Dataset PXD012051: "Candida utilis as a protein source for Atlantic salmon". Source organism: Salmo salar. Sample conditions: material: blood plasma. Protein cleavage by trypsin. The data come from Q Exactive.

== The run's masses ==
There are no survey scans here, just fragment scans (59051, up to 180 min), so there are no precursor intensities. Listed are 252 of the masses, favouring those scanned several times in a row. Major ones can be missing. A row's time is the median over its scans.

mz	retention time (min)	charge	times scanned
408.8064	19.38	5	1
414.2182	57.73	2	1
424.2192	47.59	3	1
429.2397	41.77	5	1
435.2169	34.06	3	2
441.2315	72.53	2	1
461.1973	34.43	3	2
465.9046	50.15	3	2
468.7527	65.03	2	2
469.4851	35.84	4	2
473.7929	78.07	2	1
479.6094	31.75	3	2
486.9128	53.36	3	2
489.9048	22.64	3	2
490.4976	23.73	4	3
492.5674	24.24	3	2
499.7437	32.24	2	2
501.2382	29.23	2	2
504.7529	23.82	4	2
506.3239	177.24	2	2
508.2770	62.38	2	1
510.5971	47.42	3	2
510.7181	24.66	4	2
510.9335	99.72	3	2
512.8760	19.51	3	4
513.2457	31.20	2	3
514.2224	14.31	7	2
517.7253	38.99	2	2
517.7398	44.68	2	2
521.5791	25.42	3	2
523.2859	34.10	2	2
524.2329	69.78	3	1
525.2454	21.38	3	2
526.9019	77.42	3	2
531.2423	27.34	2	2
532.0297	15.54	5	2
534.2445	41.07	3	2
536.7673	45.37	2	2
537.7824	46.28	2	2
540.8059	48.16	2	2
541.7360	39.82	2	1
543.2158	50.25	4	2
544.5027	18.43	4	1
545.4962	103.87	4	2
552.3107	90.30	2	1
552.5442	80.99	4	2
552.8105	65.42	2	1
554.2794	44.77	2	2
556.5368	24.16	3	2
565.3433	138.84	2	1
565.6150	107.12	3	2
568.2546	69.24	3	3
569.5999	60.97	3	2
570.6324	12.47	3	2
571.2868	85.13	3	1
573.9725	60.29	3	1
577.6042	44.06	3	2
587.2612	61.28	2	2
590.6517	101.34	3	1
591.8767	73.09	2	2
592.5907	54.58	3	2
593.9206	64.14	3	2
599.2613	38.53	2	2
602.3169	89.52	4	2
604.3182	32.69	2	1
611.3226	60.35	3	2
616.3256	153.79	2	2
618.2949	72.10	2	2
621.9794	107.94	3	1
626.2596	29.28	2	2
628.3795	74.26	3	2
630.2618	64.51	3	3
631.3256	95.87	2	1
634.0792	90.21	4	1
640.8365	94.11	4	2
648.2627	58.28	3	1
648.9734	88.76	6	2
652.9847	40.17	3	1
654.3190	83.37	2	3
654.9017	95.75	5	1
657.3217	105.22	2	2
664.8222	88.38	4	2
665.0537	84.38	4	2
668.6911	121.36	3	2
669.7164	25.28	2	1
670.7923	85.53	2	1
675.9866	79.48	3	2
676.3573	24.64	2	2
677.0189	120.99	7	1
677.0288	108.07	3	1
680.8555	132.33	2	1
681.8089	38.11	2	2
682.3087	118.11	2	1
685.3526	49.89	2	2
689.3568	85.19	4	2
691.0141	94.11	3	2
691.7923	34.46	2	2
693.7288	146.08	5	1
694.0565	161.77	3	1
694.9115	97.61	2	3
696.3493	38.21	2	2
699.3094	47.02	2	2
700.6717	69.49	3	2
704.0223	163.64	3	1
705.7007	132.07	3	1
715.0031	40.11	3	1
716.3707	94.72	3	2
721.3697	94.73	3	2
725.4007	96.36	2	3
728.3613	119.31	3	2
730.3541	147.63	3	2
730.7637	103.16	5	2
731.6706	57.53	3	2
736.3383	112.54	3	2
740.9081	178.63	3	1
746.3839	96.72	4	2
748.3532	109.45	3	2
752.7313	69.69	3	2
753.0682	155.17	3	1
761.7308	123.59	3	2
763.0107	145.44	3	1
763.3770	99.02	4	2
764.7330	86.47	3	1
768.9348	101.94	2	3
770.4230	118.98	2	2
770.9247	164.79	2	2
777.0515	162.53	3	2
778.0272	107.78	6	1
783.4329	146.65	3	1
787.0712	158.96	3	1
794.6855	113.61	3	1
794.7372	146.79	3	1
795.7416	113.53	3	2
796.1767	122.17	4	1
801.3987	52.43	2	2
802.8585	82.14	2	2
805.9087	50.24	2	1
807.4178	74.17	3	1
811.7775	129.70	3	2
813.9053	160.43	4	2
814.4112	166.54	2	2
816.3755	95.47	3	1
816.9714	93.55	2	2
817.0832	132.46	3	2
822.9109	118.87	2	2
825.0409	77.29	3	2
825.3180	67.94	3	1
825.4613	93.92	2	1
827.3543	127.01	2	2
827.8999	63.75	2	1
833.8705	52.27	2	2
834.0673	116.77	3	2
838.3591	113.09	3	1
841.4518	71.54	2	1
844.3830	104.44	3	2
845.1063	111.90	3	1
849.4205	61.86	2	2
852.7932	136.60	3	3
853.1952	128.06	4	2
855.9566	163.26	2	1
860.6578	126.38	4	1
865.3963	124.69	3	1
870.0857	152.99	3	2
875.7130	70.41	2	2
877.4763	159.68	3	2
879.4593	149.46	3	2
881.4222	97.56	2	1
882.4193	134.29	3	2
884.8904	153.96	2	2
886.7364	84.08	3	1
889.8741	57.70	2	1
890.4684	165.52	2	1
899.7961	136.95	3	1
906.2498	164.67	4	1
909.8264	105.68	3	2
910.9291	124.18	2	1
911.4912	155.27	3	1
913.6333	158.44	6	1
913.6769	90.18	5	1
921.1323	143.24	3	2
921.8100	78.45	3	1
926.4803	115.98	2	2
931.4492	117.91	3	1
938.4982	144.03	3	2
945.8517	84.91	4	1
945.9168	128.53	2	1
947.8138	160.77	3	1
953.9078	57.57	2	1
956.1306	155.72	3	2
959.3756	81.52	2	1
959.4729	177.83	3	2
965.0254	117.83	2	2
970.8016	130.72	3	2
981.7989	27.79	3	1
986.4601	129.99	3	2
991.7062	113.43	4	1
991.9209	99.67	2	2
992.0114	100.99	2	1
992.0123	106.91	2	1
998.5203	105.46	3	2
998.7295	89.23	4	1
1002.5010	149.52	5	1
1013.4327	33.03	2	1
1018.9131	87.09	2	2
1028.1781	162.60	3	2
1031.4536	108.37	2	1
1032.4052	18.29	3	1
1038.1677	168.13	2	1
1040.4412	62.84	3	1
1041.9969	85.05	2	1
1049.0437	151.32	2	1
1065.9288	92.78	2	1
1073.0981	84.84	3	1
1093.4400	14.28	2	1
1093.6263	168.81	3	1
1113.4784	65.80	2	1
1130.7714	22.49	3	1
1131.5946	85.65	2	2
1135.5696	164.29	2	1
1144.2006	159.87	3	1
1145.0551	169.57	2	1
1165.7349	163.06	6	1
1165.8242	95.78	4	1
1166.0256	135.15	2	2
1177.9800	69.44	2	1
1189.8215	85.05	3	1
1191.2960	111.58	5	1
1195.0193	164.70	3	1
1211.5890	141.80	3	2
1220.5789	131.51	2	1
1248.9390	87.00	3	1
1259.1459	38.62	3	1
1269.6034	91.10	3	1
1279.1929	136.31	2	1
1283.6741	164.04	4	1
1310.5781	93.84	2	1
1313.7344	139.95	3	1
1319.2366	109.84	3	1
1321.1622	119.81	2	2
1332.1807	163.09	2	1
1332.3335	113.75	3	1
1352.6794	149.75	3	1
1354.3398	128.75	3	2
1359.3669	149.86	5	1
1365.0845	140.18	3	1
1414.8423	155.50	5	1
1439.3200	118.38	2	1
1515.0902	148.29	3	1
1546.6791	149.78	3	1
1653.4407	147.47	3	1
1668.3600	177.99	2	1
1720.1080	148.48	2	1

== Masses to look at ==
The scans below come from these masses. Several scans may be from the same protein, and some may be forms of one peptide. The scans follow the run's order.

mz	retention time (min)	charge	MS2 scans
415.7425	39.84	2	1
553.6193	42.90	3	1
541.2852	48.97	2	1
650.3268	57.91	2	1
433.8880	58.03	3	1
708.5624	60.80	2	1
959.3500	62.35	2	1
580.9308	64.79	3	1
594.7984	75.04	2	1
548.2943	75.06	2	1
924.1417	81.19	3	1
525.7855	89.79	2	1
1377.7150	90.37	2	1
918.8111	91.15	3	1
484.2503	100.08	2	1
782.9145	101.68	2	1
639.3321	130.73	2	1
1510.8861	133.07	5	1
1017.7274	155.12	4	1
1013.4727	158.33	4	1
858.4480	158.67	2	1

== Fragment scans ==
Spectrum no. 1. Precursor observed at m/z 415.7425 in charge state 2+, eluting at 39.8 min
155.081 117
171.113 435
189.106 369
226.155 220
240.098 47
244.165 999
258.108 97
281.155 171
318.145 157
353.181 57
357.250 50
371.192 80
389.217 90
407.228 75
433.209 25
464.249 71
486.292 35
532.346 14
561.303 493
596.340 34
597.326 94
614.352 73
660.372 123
Ion assignments:
  244.165 y2
  561.303 y5
  171.113 b2
  226.155 y2-18
  281.155 y5^2+
  318.145 int(PGY)
  660.372 y6
  155.081 int(PG)
  389.217 y3-18
  407.228 y3
  464.249 y4
Likeliest peptide: AVVPGYPK (99%)
Source protein: Vitronectin b isoform X1 (vtnb, A0ABM3EP01)

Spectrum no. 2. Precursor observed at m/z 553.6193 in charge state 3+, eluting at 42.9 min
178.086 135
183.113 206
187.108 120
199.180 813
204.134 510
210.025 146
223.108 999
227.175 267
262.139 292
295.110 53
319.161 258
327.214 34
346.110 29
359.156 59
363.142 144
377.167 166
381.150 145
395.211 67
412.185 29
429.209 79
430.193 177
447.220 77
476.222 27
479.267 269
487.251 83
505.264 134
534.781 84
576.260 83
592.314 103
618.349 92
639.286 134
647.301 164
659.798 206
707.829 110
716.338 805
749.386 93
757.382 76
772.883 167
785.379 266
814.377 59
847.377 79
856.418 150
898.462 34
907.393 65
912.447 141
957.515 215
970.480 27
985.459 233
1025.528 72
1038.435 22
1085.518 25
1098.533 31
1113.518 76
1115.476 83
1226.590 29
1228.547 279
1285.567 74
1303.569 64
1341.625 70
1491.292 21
Ion assignments:
  199.180 a2
  716.338 y13^2+
  204.134 y2
  227.175 b2
  319.161 y3
  659.798 y12^2+
  430.193 y4-17
  772.883 y14^2+
  647.301 y6
  187.108 y2-17
  707.829 y13-17^2+
  576.260 y5
  847.377 y8
  429.209 y4-18
  447.220 y4
  327.214 int(IGR)
Likeliest peptide: LLIGREEAEAEQDGK with an M+1 precursor (99%)
Source protein: NAD(P)(+)--arginine ADP-ribosyltransferase (LOC106602776, A0A1S3RFN6)

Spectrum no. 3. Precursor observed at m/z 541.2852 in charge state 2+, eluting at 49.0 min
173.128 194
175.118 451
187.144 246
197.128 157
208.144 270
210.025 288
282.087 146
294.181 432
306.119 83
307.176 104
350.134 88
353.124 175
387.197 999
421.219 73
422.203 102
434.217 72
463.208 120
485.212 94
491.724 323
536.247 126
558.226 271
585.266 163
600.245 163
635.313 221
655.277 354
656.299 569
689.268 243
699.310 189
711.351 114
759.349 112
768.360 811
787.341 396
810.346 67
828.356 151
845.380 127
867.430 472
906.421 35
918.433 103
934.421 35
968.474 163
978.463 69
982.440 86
Ion assignments:
  387.197 y3
  768.360 y6
  867.430 y7
  175.118 y1
  655.277 y5
  187.144 a2
  968.474 y8
  197.128 b2-18
  434.217 y7^2+
Likeliest peptide: LTVLH[+15.9949]DPDR (75%)
Source protein: Alpha-2-HS-glycoprotein 2 (ahsg2, A0A1S3R078), if the peptide is right

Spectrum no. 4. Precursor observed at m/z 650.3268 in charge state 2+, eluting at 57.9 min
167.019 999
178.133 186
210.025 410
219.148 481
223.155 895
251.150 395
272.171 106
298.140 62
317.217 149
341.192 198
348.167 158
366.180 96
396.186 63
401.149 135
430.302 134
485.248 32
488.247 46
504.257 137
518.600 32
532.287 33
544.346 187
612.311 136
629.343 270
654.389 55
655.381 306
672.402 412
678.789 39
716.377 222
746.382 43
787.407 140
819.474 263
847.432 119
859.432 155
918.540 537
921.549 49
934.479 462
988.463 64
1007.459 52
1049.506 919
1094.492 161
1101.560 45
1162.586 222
Ion assignments:
  1049.506 y9
  223.155 a2
  934.479 y8
  251.150 b2
  629.343 y5
  716.377 y6
  1162.586 y10
  348.167 b3-18
  787.407 y7
  612.311 y5-17
  272.171 y2
  366.180 b3
  532.287 y4
Likeliest peptide: HIDFASPPYPR (99%)
Source protein: Vitronectin b isoform X1 (vtnb, A0ABM3EP01)

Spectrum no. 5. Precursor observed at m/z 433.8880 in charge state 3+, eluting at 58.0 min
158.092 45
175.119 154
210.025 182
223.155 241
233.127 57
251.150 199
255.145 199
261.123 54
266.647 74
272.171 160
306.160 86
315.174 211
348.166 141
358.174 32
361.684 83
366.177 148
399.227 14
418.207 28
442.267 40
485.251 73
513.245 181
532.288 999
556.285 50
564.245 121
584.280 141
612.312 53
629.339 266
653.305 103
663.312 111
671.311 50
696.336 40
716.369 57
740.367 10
Same neutral mass as scan 4, at another charge and at about the same time. The peaks in common include that scan's b2, b3, y2, y4, y5 and y6.
Ion assignments:
  532.288 y4
  629.339 y5
  223.155 a2
  315.174 y5^2+
  255.145 y2-17
  251.150 b2
  513.245 b4
  272.171 y2
  175.119 y1
  366.177 b3
  584.280 b5
  348.166 b3-18
  653.305 b6-18
  266.647 y4^2+
  485.251 a4
  716.369 y6
  233.127 int(PY-28)
  261.123 int(PY)
  612.312 y5-17
  671.311 b6
  556.285 a5
  158.092 y1-17
  358.174 int(PPY)
  418.207 y3-17
Likeliest peptide: HIDFASPPYPR (99%)
Source protein: Vitronectin b isoform X1 (vtnb, A0ABM3EP01)

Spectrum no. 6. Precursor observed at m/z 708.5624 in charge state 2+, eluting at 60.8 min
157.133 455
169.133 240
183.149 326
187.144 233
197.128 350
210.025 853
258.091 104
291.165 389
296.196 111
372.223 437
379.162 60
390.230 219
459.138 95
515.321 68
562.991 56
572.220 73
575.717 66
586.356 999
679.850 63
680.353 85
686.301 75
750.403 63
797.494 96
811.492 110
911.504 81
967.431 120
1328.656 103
Ion assignments: nothing assigned
Likeliest peptide: none found

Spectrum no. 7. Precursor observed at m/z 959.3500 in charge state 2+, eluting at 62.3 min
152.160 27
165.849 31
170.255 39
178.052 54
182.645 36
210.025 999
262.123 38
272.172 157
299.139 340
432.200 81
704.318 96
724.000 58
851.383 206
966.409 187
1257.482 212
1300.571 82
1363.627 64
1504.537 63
Ion assignments:
  299.139 a2
  1257.482 y10
  851.383 y7
  966.409 y8
  272.172 y2
  704.318 y6
  432.200 y3
  1504.537 y12
Likeliest peptide: YYSSC[+57.0215]C[+57.0215]MDFNSAC[+57.0215]PR (90%)
Source protein: Vitronectin b isoform X1 (vtnb, A0ABM3EP01)

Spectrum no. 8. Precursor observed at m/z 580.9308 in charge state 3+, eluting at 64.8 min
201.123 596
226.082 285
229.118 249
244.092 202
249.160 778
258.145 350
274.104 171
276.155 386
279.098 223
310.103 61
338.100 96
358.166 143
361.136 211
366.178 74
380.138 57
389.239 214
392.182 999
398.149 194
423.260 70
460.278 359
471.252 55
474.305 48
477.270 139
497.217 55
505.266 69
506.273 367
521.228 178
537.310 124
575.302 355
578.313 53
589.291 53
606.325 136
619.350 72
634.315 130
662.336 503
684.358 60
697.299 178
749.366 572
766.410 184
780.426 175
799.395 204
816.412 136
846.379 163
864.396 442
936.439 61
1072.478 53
Ion assignments:
  392.182 b3
  249.160 a2
  201.123 int(DI-28)
  749.366 y7
  662.336 y6
  864.396 y8
  276.155 y2
  460.278 y4
  575.302 y5
  258.145 y2-18
  226.082 int(EN-18)
  229.118 int(DI)
  279.098 int(YD)
  389.239 y3
  361.136 int(SSDA)
  244.092 int(EN)
  521.228 int(YDIE)
  274.104 int(SDA)
  846.379 y8-18
  477.270 a4
  634.315 b5
  366.178 y7-18^2+
  505.266 b4
  497.217 y9^2+
Likeliest peptide: LYDIENEDSSDAIEK (75%)

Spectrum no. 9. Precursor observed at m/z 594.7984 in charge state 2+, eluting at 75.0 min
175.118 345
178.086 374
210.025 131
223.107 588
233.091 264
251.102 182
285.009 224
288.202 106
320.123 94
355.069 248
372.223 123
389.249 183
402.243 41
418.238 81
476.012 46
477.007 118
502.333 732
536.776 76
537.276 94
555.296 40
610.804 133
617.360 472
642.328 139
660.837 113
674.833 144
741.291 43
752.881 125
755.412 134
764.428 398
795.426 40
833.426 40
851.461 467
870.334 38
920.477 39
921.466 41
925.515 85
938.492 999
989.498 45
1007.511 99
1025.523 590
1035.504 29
Ion assignments:
  938.492 y8
  502.333 y4
  1025.523 y9
  223.107 a2
  617.360 y5
  851.461 y7
  764.428 y6
  175.118 y1
  233.091 b2-18
  389.249 y3
  251.102 b2
  372.223 y3-17
  288.202 y2
  1007.511 y9-18
  320.123 b3-18
  921.466 y8-17
  920.477 y8-18
Likeliest peptide: YSSSFDLTIR (99%)
Source protein: NAD(P)(+)--arginine ADP-ribosyltransferase (LOC106602776, A0A1S3RFN6)

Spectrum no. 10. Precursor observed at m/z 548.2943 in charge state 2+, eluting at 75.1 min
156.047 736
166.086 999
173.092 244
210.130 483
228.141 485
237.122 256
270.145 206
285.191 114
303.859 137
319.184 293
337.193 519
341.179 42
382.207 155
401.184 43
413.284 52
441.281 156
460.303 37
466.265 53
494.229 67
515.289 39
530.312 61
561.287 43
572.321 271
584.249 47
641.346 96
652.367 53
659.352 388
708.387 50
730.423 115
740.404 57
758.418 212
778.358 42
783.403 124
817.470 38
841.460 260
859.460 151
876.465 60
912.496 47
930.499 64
Ion assignments:
  166.086 y1
  659.352 b7
  572.321 b6
  841.460 b9-18
  237.122 y2
  173.092 int(TA)
  758.418 b8
  441.281 b5
  859.460 b9
  730.423 a8
  285.191 b3
  641.346 b7-18
  930.499 b10
  740.404 b8-18
  413.284 a5
  912.496 b10-18
Likeliest peptide: KVGGVMSVTAF (99%)
Source protein: Alpha-2-HS-glycoprotein 2 (ahsg2, A0A1S3R078)

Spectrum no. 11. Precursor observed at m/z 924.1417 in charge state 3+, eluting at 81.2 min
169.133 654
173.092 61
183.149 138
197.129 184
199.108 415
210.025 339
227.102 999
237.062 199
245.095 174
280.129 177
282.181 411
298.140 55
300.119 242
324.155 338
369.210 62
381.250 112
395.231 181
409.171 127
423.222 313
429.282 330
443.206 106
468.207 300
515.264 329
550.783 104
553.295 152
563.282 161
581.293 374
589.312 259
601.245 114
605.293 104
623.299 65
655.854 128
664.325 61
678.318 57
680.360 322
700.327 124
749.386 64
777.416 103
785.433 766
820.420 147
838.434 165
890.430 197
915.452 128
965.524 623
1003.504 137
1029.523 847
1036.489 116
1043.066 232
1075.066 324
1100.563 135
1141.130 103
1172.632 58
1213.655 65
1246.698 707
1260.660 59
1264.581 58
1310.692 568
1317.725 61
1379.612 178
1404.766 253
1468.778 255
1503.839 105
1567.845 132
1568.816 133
Ion assignments:
  1029.523 y9
  785.433 y7
  1246.698 y12-64
  965.524 y9-64
  1310.692 y12
  282.181 int(PAI)
  581.293 int(PDSPAI)
  324.155 int(PEP)
  429.282 y4
  515.264 y9^2+
  423.222 int(PEPV)
  468.207 int(PDSPA)
  589.312 y5
  1468.778 y14
  1404.766 y14-64
  300.119 int(PDS)
  280.129 b3-18
  1100.563 y10
  1567.845 y15
  655.854 y12^2+
  915.452 y8-17
  409.171 b4-18
  601.245 int(PM[+15.9949]PVC[+57.0215])
  381.250 int(PAIV)
  443.206 int(C[+57.0215]PGK)
  1503.839 y15-64
  550.783 y10^2+
  605.293 b6-18
  623.299 b6
  1213.655 y11
  369.210 int(SPAI)
  173.092 a2
  1172.632 y23^2+
  298.140 b3
Likeliest peptide: EAPEPVPDSPAIVSAPLAPM[+15.9949]PVC[+57.0215]PGKK (90%)
Source protein: Alpha-2-HS-glycoprotein 2 (ahsg2, A0A1S3R078)

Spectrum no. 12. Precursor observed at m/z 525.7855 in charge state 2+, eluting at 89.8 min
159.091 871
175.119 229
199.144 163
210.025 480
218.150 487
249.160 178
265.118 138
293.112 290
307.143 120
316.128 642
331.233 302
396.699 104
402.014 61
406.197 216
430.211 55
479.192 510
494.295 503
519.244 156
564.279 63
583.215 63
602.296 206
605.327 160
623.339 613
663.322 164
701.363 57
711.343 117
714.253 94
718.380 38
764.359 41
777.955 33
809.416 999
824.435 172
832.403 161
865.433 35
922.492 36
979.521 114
Ion assignments:
  809.416 y6
  159.091 W immonium
  316.128 int(WE)
  623.339 y5
  479.192 int(WEY)
  494.295 y4
  218.150 y2
  331.233 y3
  293.112 int(EY)
  406.197 int(EYI)
  605.327 y5-18
  265.118 int(EY-28)
  979.521 y8
  396.699 y6-17^2+
  922.492 y7
Likeliest peptide: AGLWEYIAK (99%)
Source protein: Complement C1q-like protein 2 isoform X1 (LOC106599027, A0A1S3QZW3)

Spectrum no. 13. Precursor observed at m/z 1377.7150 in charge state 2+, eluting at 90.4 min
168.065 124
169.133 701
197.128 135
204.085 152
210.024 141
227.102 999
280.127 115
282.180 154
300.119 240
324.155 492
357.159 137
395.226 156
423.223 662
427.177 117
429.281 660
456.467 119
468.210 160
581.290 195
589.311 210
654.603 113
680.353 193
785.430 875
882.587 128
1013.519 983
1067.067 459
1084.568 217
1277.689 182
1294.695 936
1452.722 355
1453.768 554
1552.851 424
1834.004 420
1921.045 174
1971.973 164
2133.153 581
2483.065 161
Against scan 11, the neutral mass is about 15.99 Da lighter. Recurring here: scan 11's y4, y5 and y7. Moved by the same mass: that scan's y9 to 1013.519, y10 to 1084.568, y12 to 1294.695.
Ion assignments:
  1013.519 y9
  1294.695 y12
  785.430 y7
  423.223 int(PEPV)
  429.281 y4
  324.155 int(PEP)
  300.119 int(PDS)
  1084.568 y10
  589.311 y5
  581.290 int(PDSPAI)
  1277.689 y25^2+
  468.210 int(PDSPA)
  282.180 int(PAI)
  357.159 int(PVC[+57.0215])
  427.177 b4
  280.127 b3-18
Likeliest peptide: EAPEPVPDSPAIVSAPLAPMPVC[+57.0215]PGKK (90%)
Source protein: Alpha-2-HS-glycoprotein 2 (ahsg2, A0A1S3R078)

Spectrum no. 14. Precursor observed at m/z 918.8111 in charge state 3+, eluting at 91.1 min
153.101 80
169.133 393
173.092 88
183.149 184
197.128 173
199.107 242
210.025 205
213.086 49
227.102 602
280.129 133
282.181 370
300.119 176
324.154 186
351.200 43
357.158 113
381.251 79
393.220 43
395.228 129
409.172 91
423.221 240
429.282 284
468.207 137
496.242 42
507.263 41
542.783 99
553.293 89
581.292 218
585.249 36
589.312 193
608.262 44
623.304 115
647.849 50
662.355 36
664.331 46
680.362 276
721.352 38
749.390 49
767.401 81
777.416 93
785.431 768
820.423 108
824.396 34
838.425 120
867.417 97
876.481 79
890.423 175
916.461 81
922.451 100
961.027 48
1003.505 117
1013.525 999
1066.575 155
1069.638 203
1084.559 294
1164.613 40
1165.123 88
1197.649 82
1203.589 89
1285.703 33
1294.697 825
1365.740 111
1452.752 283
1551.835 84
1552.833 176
The same neutral mass as scan 13, at another charge. Shared peaks include scan 13's y4, y5, y7, y9, y10 and y12.
Ion assignments:
  1013.525 y9
  1294.697 y12
  785.431 y7
  227.102 int(PE)
  169.133 int(PV-28)
  282.181 int(PAI)
  1084.559 y10
  429.282 y4
  1452.752 y14
  199.107 int(PE-28)
  423.221 int(PEPV)
  581.292 int(PDSPAI)
  589.312 y5
  324.154 int(PEP)
  300.119 int(PDS)
  197.128 int(PV)
  1066.575 y21^2+
  468.207 int(PDSPA)
  280.129 b3-18
  623.304 b6
  357.158 int(PVC[+57.0215])
  1365.740 y13
  542.783 y10^2+
  409.172 b4-18
  1203.589 b12
  1165.123 y23^2+ isotope
  173.092 a2
  1551.835 y15
  1197.649 y11
  916.461 y8
  381.251 int(PAIV)
  647.849 y12^2+
  213.086 int(PD)
  393.220 y7^2+
  496.242 int(PVPDS)
  507.263 y9^2+
  1164.613 y23^2+
  585.249 int(PMPVC[+57.0215])
Likeliest peptide: EAPEPVPDSPAIVSAPLAPMPVC[+57.0215]PGKK (99%)
Source protein: Alpha-2-HS-glycoprotein 2 (ahsg2, A0A1S3R078)

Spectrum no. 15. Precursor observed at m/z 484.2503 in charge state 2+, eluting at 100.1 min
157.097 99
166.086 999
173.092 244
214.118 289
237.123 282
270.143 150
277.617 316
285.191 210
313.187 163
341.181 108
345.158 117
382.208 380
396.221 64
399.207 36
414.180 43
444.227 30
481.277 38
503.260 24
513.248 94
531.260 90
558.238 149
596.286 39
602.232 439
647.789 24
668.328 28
Against scan 10, the neutral mass is about 128.09 Da lighter. Recurring here: scan 10's y1 and y2. Moved by the same mass: scan 10's b5 to 313.187 (b4 here), b6 to 444.227 (b5 here), b7 to 531.260 (b6 here).
Ion assignments:
  166.086 y1
  214.118 b3
  237.123 y2
  173.092 int(TA)
  285.191 a4
  313.187 b4
  345.158 int(GGVM)
  157.097 b2
  513.248 b6-18
  531.260 b6
  444.227 b5
Likeliest peptide: VGGVMSVTAF (99%)
Source protein: Alpha-2-HS-glycoprotein 2 (ahsg2, A0A1S3R078)

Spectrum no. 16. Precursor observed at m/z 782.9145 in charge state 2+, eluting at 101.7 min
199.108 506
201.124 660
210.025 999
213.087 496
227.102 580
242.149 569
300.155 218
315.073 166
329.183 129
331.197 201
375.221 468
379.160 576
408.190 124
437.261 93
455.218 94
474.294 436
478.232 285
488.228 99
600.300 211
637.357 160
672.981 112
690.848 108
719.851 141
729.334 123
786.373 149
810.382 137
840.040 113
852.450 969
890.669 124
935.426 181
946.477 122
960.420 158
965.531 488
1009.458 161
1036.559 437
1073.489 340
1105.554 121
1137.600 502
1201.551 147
Ion assignments:
  852.450 y7
  379.160 int(SQY)
  1137.600 y10
  965.531 y8
  375.221 y3
  1036.559 y9
  474.294 y4
  478.232 int(SQYV)
  300.155 b3
  600.300 b6
  637.357 y5
  329.183 int(ISQ)
Likeliest peptide: ADLQTAISQYVIDK (99%)
Source protein: Perforin-1-like (LOC106566444, A0A1S3LHF2)

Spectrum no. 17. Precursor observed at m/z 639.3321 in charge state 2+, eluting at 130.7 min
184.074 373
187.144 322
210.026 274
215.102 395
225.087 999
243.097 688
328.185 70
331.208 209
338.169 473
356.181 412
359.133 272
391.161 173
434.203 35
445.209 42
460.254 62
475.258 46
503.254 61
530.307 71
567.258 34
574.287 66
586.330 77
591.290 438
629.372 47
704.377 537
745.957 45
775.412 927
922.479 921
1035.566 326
Ion assignments:
  225.087 b2-18
  775.412 y7
  922.479 y8
  243.097 b2
  704.377 y6
  338.169 b3-18
  591.290 y5
  356.181 b3
  215.102 a2
  1035.566 y9
  331.208 y3
  328.185 a3
  574.287 b5
  460.254 y4
  503.254 b4
  475.258 a4
  445.209 int(AIME)
Likeliest peptide: [+26.0157]-ESLFAIMEVGR (90%)
Source protein: Alpha-2-HS-glycoprotein 2 (ahsg2, A0A1S3R078)

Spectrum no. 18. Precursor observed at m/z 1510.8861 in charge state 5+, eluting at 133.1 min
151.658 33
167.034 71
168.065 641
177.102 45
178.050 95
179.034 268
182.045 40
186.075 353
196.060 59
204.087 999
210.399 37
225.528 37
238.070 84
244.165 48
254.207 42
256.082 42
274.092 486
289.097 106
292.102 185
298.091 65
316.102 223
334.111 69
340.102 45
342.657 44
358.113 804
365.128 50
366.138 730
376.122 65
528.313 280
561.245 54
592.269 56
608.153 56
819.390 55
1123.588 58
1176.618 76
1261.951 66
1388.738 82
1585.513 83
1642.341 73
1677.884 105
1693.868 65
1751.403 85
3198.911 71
Ion assignments: nothing assigned
Likeliest peptide: unassigned

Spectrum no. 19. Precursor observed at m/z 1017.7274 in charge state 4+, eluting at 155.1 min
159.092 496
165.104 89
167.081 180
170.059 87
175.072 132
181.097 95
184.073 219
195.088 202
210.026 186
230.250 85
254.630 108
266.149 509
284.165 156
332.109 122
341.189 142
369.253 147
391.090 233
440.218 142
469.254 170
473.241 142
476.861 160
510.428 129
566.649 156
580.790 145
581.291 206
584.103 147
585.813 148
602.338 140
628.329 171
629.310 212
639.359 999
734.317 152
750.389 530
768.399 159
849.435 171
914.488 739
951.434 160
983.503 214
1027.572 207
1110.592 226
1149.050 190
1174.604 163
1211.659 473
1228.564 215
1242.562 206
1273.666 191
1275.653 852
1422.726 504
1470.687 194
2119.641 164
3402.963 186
Ion assignments:
  639.359 y6
  1275.653 y11
  914.488 y8
  750.389 y7-17
  1422.726 y12
  159.092 W immonium
  1211.659 y11-64
  391.090 int(C[+57.0215]DD)
  1228.564 y20^2+
  1027.572 y9
  195.088 int(GH)
  469.254 y4
  1174.604 y10
  768.399 y13^2+
  341.189 y3
  440.218 b5-18
  175.072 b2
  332.109 int(DDT)
Likeliest peptide: SSPSVLFTHYTNLYC[+57.0215]DDTWENLFTM[+15.9949]LFQGLQGHK with an M+2 precursor (85%)
Source protein: Vitronectin b isoform X1 (vtnb, A0ABM3EP01)

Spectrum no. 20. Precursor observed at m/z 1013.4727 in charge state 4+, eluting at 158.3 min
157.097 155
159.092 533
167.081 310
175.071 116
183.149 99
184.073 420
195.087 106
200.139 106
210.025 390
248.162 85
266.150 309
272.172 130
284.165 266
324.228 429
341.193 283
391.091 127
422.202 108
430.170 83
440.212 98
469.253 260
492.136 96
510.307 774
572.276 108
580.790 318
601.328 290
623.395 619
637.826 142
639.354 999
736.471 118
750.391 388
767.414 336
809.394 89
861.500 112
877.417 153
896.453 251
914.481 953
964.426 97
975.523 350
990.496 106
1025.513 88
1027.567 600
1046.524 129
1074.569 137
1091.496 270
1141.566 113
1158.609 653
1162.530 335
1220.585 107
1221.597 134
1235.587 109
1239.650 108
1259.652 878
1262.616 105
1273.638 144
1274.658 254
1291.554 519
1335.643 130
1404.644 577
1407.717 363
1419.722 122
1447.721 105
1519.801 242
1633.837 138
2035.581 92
Ion assignments:
  639.354 y6
  914.481 y8
  1259.652 y11
  1158.609 y10
  1027.567 y9
  159.092 W immonium
  750.391 y7-17
  767.414 y7
  341.193 y3
  469.253 y4
  1519.801 y13
  1633.837 y14
  1221.597 b11 isotope
  391.091 int(C[+57.0215]DD)
  1419.722 a13
  175.071 b2
  1220.585 b11
  195.087 int(GH)
  1447.721 b13
  440.212 b5-18
  492.136 int(C[+57.0215]DDT)
  1025.513 y17^2+
  430.170 int(WEN)
Likeliest peptide: SSPSVLFTHYTNLYC[+57.0215]DDTWENLFTMLFQGLQGHK with an M+1 precursor (50%); or SSPSVLFTHYTN[+0.9840]LYC[+57.0215]DDTWENLFTMLFQGLQGHK (35%); or SSPSVLFTHYTNLYC[+57.0215]DDTWEN[+0.9840]LFTMLFQGLQGHK (5%)
Either deamidation, or the instrument picked a heavier isotope.
Source protein: Vitronectin b isoform X1 (vtnb, A0ABM3EP01)

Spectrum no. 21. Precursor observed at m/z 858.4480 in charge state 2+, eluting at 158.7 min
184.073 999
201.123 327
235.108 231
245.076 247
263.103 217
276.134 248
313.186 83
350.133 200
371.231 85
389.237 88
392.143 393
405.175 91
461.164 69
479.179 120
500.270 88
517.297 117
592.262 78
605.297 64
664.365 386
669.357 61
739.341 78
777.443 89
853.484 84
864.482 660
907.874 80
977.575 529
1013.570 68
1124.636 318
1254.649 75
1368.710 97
Ion assignments:
  864.482 y7
  977.575 y8
  392.143 int(FDE)
  664.365 y5
  201.123 b2
  1124.636 y9
  276.134 int(FQ)
  245.076 int(DE)
  235.108 int(SF)
  263.103 int(FD)
  350.133 int(SFD)
  479.179 int(SFDE)
  517.297 y4
  1368.710 y11
  405.175 int(FQE)
  777.443 y6
  500.270 y4-17
  389.237 y3
  371.231 y3-18
  592.262 b5
Likeliest peptide: ISFDEFLSIFQELK (99%)
Source protein: Plastin-3 (LOC106603334, A0A1S3RKM1)

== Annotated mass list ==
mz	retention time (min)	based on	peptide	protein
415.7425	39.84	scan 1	AVVPGYPK	vtnb
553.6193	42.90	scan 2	LLIGREEAEAEQDGK with an M+1 precursor	NAD(P)(+)--arginine ADP-ribosyltransferase (A0A1S3RFN6)
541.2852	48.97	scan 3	LTVLH[+15.9949]DPDR (uncertain)	ahsg2, if the peptide is right
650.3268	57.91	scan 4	HIDFASPPYPR	vtnb
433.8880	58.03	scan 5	HIDFASPPYPR	vtnb
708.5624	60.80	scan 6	not assigned	-
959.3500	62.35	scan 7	YYSSC[+57.0215]C[+57.0215]MDFNSAC[+57.0215]PR	vtnb
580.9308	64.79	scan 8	LYDIENEDSSDAIEK (uncertain)	-
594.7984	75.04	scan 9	YSSSFDLTIR	NAD(P)(+)--arginine ADP-ribosyltransferase (A0A1S3RFN6)
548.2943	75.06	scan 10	KVGGVMSVTAF	ahsg2
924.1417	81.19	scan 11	EAPEPVPDSPAIVSAPLAPM[+15.9949]PVC[+57.0215]PGKK	ahsg2
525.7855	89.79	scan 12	AGLWEYIAK	Complement C1q-like protein 2 isoform X1 (A0A1S3QZW3)
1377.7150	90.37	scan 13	EAPEPVPDSPAIVSAPLAPMPVC[+57.0215]PGKK	ahsg2
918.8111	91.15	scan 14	EAPEPVPDSPAIVSAPLAPMPVC[+57.0215]PGKK	ahsg2
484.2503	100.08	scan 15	VGGVMSVTAF	ahsg2
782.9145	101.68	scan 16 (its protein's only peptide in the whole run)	ADLQTAISQYVIDK	Perforin-1-like (A0A1S3LHF2) (rests on one peptide)
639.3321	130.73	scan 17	[+26.0157]-ESLFAIMEVGR	ahsg2
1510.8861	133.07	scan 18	not assigned	-
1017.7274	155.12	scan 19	SSPSVLFTHYTNLYC[+57.0215]DDTWENLFTM[+15.9949]LFQGLQGHK with an M+2 precursor	vtnb
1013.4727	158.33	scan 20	SSPSVLFTHYTNLYC[+57.0215]DDTWENLFTMLFQGLQGHK with an M+1 precursor (uncertain)	vtnb
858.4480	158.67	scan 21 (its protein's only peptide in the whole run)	ISFDEFLSIFQELK	Plastin-3 (A0A1S3RKM1) (rests on one peptide)

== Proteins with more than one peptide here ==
- Scans 1, 4, 5, 7, 19 and 20: 4 peptides of Vitronectin b isoform X1 (vtnb, A0ABM3EP01). These scans cover residues 43-57, 160-167, 272-305 and 428-438 of its 469 residues.
- Scans 2 and 9: 2 peptides of NAD(P)(+)--arginine ADP-ribosyltransferase (LOC106602776, A0A1S3RFN6). These scans cover residues 143-157 and 193-202 of its 272 residues.
- Scans 10, 11, 13, 14, 15 and 17: 4 peptides of Alpha-2-HS-glycoprotein 2 (ahsg2, A0A1S3R078). These scans cover residues 119-129, 173-183 and 349-375 of its 378 residues. Scan 3 may belong here too.